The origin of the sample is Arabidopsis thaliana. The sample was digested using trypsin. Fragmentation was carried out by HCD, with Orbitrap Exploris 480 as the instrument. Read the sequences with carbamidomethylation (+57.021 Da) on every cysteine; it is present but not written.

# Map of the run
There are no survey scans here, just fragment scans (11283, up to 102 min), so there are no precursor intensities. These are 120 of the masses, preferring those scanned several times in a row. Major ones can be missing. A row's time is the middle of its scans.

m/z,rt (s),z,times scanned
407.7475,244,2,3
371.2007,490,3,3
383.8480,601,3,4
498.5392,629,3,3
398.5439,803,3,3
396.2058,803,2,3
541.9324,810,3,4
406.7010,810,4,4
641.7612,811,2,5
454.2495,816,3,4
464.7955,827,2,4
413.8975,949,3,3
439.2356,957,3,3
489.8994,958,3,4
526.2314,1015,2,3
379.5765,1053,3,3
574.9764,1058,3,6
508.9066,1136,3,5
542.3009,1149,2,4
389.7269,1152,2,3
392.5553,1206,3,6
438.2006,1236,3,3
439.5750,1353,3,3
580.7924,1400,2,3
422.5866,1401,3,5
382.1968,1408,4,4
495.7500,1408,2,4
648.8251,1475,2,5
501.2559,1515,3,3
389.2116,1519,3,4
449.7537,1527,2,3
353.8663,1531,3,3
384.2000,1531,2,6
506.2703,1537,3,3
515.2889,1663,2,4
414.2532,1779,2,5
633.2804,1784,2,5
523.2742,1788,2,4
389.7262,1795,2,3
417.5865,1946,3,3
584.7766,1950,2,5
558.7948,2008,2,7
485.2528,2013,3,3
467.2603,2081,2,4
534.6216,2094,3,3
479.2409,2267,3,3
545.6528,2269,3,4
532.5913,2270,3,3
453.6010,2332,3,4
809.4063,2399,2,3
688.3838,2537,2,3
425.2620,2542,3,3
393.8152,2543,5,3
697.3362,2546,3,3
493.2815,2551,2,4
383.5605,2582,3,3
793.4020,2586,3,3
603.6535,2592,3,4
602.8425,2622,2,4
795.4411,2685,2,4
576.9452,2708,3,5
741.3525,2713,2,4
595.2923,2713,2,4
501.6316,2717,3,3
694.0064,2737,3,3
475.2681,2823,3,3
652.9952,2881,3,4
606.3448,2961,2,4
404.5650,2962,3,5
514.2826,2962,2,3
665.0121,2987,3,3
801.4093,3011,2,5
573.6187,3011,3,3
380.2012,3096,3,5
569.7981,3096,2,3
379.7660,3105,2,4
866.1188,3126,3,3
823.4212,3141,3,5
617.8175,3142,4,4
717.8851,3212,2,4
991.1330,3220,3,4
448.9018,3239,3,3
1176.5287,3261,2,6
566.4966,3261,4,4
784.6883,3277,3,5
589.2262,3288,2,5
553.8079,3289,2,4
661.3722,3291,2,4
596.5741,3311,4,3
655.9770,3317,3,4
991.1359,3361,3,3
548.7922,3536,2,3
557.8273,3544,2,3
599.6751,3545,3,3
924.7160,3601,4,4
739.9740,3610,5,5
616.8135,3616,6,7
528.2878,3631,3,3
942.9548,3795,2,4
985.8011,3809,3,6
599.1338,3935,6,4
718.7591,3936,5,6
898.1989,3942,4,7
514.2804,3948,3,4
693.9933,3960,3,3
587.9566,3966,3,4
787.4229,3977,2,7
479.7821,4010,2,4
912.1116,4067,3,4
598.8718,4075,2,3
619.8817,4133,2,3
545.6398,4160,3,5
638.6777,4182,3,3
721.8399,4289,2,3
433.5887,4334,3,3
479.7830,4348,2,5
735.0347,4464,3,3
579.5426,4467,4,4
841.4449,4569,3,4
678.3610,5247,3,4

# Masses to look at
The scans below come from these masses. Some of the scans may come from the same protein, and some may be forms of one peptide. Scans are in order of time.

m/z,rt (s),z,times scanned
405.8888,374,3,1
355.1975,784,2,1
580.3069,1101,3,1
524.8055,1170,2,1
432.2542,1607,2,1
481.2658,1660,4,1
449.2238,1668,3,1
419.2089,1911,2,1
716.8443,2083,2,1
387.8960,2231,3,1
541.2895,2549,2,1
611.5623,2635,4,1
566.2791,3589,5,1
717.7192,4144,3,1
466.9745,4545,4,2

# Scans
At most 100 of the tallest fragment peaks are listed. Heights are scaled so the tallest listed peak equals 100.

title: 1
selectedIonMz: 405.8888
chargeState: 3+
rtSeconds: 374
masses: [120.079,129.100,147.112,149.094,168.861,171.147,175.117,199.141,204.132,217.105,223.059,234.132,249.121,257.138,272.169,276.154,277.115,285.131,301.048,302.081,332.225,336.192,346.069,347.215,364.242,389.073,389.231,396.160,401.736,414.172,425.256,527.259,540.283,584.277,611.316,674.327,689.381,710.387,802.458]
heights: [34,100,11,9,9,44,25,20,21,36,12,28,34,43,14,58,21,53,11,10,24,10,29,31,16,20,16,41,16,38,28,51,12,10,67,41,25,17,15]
Best hit: HFEIGGDKKGK
Confidence in the match: almost certain, 99%
Competing matches: nothing close
Peak labels:
147.11	y1
204.13	y2
332.23	y3
689.38	y7
802.46	y8
401.74	y8++
285.13	b2
414.17	b3
527.26	b4
584.28	b5
129.10	y1-H2O
336.19	y7-H2O++
396.16	b3-H2O
257.14	a2
120.08	Imm-F

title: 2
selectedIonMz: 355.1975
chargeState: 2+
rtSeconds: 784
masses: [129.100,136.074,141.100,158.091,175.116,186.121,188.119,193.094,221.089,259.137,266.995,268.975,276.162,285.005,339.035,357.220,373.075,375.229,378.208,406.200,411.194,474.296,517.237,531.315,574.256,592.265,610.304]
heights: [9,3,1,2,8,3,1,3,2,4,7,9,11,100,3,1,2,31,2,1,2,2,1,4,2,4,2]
Best hit: GKGTSLF
Confidence in the match: about even, 60%
Competing matches: nothing close
Peak labels:
186.12	b2

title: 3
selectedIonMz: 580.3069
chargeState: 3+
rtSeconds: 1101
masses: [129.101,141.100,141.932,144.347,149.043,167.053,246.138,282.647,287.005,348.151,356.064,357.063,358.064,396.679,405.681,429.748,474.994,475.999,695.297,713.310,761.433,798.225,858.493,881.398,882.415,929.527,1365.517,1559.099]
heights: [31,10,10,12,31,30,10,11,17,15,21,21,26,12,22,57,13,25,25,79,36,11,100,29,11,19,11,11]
Best hit: HSISSGSGPAPGSVSGVKK
Confidence in the match: about even, 60%
Competing matches: nothing close
Peak labels:
761.43	y8
858.49	y9
429.75	y9++
929.53	y10
713.31	b8
405.68	b9++
881.40	b10
129.10	y1-H2O
695.30	b8-H2O
348.15	b8-H2O++
396.68	b9-H2O++

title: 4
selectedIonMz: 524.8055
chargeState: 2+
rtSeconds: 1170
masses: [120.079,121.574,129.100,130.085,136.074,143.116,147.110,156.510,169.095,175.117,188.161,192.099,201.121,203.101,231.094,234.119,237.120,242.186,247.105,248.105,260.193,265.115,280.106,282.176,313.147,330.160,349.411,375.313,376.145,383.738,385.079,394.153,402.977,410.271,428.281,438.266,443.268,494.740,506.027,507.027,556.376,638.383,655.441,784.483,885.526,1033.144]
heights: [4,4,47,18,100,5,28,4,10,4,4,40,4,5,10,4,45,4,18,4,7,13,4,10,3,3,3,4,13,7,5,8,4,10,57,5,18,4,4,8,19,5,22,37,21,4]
Best hit: YTEVKPALK
Confidence in the match: almost certain, 99%
Competing matches: nothing close
Peak labels:
147.11	y1
260.19	y2
428.28	y4
556.38	y5
655.44	y6
784.48	y7
885.53	y8
443.27	y8++
265.12	b2
394.15	b3
129.10	y1-H2O
130.09	y1-NH3
410.27	y4-H2O
383.74	y7-H2O++
247.11	b2-H2O
376.15	b3-H2O
237.12	a2
169.10	int. PA
203.10	int. TE-CO
231.09	int. TE
282.18	int. PAL
330.16	int. TEV
136.07	Imm-Y

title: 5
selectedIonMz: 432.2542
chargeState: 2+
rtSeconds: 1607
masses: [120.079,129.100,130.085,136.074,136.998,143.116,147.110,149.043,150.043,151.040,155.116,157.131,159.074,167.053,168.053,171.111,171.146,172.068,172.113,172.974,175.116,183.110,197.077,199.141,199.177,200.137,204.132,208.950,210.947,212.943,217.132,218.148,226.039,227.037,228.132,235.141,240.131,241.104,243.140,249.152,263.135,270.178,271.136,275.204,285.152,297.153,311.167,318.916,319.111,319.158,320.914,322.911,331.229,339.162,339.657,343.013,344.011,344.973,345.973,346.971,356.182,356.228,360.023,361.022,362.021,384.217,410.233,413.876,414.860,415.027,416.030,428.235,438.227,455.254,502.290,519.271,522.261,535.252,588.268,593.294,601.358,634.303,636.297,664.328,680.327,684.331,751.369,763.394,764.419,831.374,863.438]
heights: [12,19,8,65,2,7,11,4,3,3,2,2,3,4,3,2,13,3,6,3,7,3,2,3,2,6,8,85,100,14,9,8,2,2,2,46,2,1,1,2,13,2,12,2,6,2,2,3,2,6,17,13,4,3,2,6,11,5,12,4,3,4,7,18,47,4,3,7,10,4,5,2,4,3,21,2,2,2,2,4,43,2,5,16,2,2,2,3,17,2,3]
Best hit: VYVGNLAK
Confidence in the match: almost certain, 99%
Competing matches: nothing close
Peak labels:
147.11	y1
218.15	y2
331.23	y3
502.29	y5
601.36	y6
764.42	y7
263.14	b2
129.10	y1-H2O
130.09	y1-NH3
200.14	y2-H2O
235.14	a2
271.14	int. VGN
285.15	int. GNL
384.22	int. VGNL
136.07	Imm-Y

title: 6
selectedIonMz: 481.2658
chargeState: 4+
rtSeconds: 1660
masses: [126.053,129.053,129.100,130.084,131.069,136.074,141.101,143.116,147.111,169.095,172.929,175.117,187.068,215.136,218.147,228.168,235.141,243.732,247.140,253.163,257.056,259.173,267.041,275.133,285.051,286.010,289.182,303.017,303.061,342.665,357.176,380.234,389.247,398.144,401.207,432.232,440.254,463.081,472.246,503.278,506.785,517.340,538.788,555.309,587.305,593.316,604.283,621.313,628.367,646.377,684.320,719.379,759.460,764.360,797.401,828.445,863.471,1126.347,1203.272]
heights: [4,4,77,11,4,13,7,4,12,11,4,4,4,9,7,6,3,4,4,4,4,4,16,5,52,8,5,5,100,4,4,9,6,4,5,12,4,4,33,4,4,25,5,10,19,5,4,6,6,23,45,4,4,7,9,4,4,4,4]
Best hit: KYTEVKPALKNM[+15.9949]VDAAK
Confidence in the match: highly likely, 90%
Competing matches: nothing close
Peak labels:
147.11	y1
218.15	y2
289.18	y3
503.28	y5
764.36	y7
538.79	y10++
587.31	y11++
621.31	b5
129.10	y1-H2O
130.08	y1-NH3
555.31	y11-CH4SO++
275.13	b2-NH3
604.28	b5-NH3
828.45	b7-H2O
506.79	b9-H2O++
628.37	b11-NH3++
136.07	Imm-Y

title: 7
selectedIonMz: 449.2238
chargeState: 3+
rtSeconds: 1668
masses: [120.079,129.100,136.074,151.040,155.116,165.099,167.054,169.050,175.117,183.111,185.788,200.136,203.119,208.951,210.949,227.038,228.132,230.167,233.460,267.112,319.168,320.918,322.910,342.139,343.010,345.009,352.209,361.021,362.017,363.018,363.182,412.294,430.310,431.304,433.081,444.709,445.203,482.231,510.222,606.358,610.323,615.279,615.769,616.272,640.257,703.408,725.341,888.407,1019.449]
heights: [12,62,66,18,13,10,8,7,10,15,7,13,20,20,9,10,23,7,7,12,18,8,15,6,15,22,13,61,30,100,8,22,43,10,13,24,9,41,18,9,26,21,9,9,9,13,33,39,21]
Best hit: VQVMYDKYSGR
Confidence in the match: almost certain, 99%
Competing matches: nothing close
Peak labels:
175.12	y1
319.17	y3
482.23	y4
610.32	y5
363.18	y6++
888.41	y7
444.71	y7++
1019.45	y8
228.13	b2
615.28	y10-NH3++
200.14	a2
136.07	Imm-Y

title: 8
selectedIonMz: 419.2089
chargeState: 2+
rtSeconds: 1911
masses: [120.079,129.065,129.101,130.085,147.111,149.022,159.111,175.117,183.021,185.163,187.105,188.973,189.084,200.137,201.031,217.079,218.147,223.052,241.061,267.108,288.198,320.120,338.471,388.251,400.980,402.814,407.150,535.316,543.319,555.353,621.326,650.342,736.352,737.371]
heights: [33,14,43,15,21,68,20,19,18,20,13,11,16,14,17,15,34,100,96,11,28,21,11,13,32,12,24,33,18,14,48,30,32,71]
Best hit: TDGFELR
Confidence in the match: about even, 55%
Competing matches: nothing close
Peak labels:
175.12	y1
288.20	y2
621.33	y5
736.35	y6
217.08	b2
189.08	a2
120.08	Imm-F

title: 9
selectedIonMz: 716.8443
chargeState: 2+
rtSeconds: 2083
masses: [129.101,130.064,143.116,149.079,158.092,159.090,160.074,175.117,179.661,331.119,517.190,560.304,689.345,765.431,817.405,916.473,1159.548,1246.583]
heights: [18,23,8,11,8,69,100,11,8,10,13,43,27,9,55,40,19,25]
Best hit: WSNEVQEGIQSR
Confidence in the match: almost certain, 99%
Competing matches: nothing close
Peak labels:
175.12	y1
560.30	y5
689.35	y6
817.41	y7
916.47	y8
1159.55	y10
1246.58	y11
517.19	b4
158.09	y1-NH3
331.12	int. SNE
159.09	Imm-W

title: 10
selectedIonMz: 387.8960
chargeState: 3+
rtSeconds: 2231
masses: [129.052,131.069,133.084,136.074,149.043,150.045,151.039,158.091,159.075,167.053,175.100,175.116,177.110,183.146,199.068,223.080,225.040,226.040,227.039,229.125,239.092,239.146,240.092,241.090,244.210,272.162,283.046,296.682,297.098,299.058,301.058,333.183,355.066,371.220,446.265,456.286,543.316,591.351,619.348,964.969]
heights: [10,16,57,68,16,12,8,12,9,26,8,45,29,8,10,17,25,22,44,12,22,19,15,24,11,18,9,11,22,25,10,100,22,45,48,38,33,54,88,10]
Best hit: VRISYPISAR
Confidence in the match: almost certain, 99%
Competing matches: nothing close
Peak labels:
175.12	y1
333.18	y3
446.27	y4
543.32	y5
272.16	y5++
456.29	b4
619.35	b5
158.09	y1-NH3
229.13	y2-NH3
239.15	b2-NH3
591.35	a5
159.08	int. SA
136.07	Imm-Y

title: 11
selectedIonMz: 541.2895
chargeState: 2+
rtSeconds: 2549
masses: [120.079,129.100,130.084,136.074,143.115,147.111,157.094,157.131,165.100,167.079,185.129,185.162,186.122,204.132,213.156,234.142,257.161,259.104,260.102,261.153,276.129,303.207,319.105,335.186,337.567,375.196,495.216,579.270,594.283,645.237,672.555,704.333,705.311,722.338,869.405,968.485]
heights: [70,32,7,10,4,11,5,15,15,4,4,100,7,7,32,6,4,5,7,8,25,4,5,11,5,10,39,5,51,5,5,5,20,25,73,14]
Best hit: LVFQVCTSK
Confidence in the match: almost certain, 99%
Competing matches: nothing close
Peak labels:
147.11	y1
234.14	y2
335.19	y3
495.22	y4
594.28	y5
722.34	y6
869.41	y7
213.16	b2
129.10	y1-H2O
130.08	y1-NH3
704.33	y6-H2O
705.31	y6-NH3
185.16	a2
260.10	int. VC
276.13	int. FQ
375.20	int. VFQ
120.08	Imm-F

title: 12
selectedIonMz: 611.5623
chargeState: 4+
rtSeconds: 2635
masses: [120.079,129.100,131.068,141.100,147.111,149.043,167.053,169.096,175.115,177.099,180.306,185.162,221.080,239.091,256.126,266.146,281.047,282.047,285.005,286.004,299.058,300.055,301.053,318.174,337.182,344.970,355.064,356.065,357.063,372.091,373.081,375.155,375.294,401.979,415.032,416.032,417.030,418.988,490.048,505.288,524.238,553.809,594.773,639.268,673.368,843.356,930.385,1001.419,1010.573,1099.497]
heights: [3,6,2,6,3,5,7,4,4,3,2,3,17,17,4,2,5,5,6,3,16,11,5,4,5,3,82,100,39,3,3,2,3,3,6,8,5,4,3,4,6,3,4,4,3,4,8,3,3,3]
Best hit: AQGKKPTGLGAPPAAPASGFDGYER
Confidence in the match: highly likely, 90%
Competing matches: nothing close
Peak labels:
175.12	y1
524.24	y4
639.27	y5
843.36	y7
930.39	y8
1001.42	y9
505.29	b11++
553.81	b12++
673.37	b15++
120.08	Imm-F

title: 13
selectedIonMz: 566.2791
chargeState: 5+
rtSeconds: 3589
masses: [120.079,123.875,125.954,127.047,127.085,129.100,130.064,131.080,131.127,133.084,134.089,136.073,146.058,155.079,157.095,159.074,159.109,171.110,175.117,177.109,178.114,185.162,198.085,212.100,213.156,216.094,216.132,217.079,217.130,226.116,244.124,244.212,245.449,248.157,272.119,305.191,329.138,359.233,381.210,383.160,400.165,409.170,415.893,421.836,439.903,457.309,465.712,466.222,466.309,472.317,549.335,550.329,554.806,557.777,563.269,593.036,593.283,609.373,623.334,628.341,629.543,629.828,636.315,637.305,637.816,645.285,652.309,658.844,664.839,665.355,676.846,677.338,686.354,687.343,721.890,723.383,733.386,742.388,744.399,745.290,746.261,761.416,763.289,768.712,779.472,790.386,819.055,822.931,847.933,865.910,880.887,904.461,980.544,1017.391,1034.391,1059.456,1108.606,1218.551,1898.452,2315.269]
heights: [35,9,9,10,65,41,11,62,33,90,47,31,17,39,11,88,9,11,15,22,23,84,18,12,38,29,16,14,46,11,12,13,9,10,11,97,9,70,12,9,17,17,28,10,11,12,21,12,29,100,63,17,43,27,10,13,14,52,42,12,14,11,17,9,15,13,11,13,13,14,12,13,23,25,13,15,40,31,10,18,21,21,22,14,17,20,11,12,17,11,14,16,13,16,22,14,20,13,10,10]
Best hit: TGGPFGTM[+15.9949]RFDAEQAHGANSGIHIALR
Confidence in the match: highly likely, 90%
Competing matches: nothing close
Peak labels:
175.12	y1
359.23	y3
472.32	y4
609.37	y5
305.19	y5++
779.47	y7
980.54	y9
1108.61	y11
554.81	y11++
623.33	y12++
415.89	y12+++
658.84	y13++
822.93	y16++
636.32	y18+++
159.07	b2
216.09	b3
198.09	b3-H2O
131.08	a2
212.10	int. GGP
120.08	Imm-F

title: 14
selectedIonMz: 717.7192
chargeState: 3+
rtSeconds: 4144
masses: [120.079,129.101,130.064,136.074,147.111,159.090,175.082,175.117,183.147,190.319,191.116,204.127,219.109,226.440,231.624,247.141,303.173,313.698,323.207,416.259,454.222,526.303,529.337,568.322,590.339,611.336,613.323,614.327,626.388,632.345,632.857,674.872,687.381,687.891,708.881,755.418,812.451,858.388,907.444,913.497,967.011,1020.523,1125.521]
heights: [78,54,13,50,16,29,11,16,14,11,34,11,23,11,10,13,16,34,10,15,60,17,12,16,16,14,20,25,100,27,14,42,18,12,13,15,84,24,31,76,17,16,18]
Best hit: FAPPKTPGVDDITGEPLIQR
Confidence in the match: highly likely, 90%
Competing matches: nothing close
Peak labels:
175.12	y1
303.17	y2
416.26	y3
529.34	y4
626.39	y5
313.70	y5++
812.45	y7
913.50	y8
967.01	y18++
219.11	b2
191.12	a2
120.08	Imm-F

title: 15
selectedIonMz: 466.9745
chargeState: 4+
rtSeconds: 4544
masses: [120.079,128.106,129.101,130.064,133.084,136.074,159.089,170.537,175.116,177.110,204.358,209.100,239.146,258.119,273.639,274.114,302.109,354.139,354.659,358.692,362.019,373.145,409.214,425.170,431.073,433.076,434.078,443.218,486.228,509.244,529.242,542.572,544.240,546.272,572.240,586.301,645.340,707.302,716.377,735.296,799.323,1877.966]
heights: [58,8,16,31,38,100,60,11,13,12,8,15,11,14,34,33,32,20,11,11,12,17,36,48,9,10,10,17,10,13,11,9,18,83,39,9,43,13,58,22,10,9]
Best hit: SEHAFYLDWAVHSFR
Confidence in the match: highly likely, 95%
Competing matches: nothing close
Peak labels:
175.12	y1
409.21	y3
546.27	y4
273.64	y4++
645.34	y5
716.38	y6
358.69	y6++
509.24	y8++
354.14	b3
425.17	b4
572.24	b5
735.30	b6
529.24	y4-NH3
443.22	y7-NH3++
707.30	a6
209.10	int. HA
258.12	int. WA
274.11	int. DW-CO
302.11	int. DW
373.15	int. DWA
486.23	int. LDWA
120.08	Imm-F
136.07	Imm-Y
159.09	Imm-W

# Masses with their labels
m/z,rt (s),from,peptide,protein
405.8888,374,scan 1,HFEIGGDKKGK,RPL36AA
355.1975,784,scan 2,GKGTSLF (uncertain),"RPL36AA, if the peptide is right"
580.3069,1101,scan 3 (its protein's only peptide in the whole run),HSISSGSGPAPGSVSGVKK (uncertain),"Uncharacterized protein (A0A178UDV0), if the peptide is right (rests on one peptide)"
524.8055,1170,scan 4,YTEVKPALK,MS1 (or a close relative)
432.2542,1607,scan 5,VYVGNLAK,Clustered mitochondria protein homolog (A0A7G2EQQ3)
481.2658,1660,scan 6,KYTEVKPALKNM[+15.9949]VDAAK,MS1
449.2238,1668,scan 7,VQVMYDKYSGR,Clustered mitochondria protein homolog (A0A7G2EQQ3)
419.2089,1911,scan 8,TDGFELR (uncertain),"RPT3, if the peptide is right"
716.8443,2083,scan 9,WSNEVQEGIQSR,At4g34450
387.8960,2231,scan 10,VRISYPISAR,LTP5
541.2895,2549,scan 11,LVFQVCTSK,RPT3
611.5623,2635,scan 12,AQGKKPTGLGAPPAAPASGFDGYER,At4g34450
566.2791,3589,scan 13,TGGPFGTM[+15.9949]RFDAEQAHGANSGIHIALR,APX1
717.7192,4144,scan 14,FAPPKTPGVDDITGEPLIQR,ADK1
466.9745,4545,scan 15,SEHAFYLDWAVHSFR,MS1

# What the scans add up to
- Scans 4, 6 and 15: 3 peptides of 5-methyltetrahydropteroyltriglutamate--homocysteine methyltransferase 1 (MS1, O50008). These scans cover residues 618-632 and 739-755 of its 765 residues. 1 of the peptides could also come from a close relative.
- Scans 5 and 7: 2 peptides of Clustered mitochondria protein homolog (AT9943_LOCUS13402, A0A7G2EQQ3). These scans cover residues 1486-1496 and 1560-1567 of its 1634 residues.
- Scans 9 and 12: 2 peptides of Coatomer subunit gamma (At4g34450, Q0WW26). These scans cover residues 179-190 and 600-624 of its 886 residues.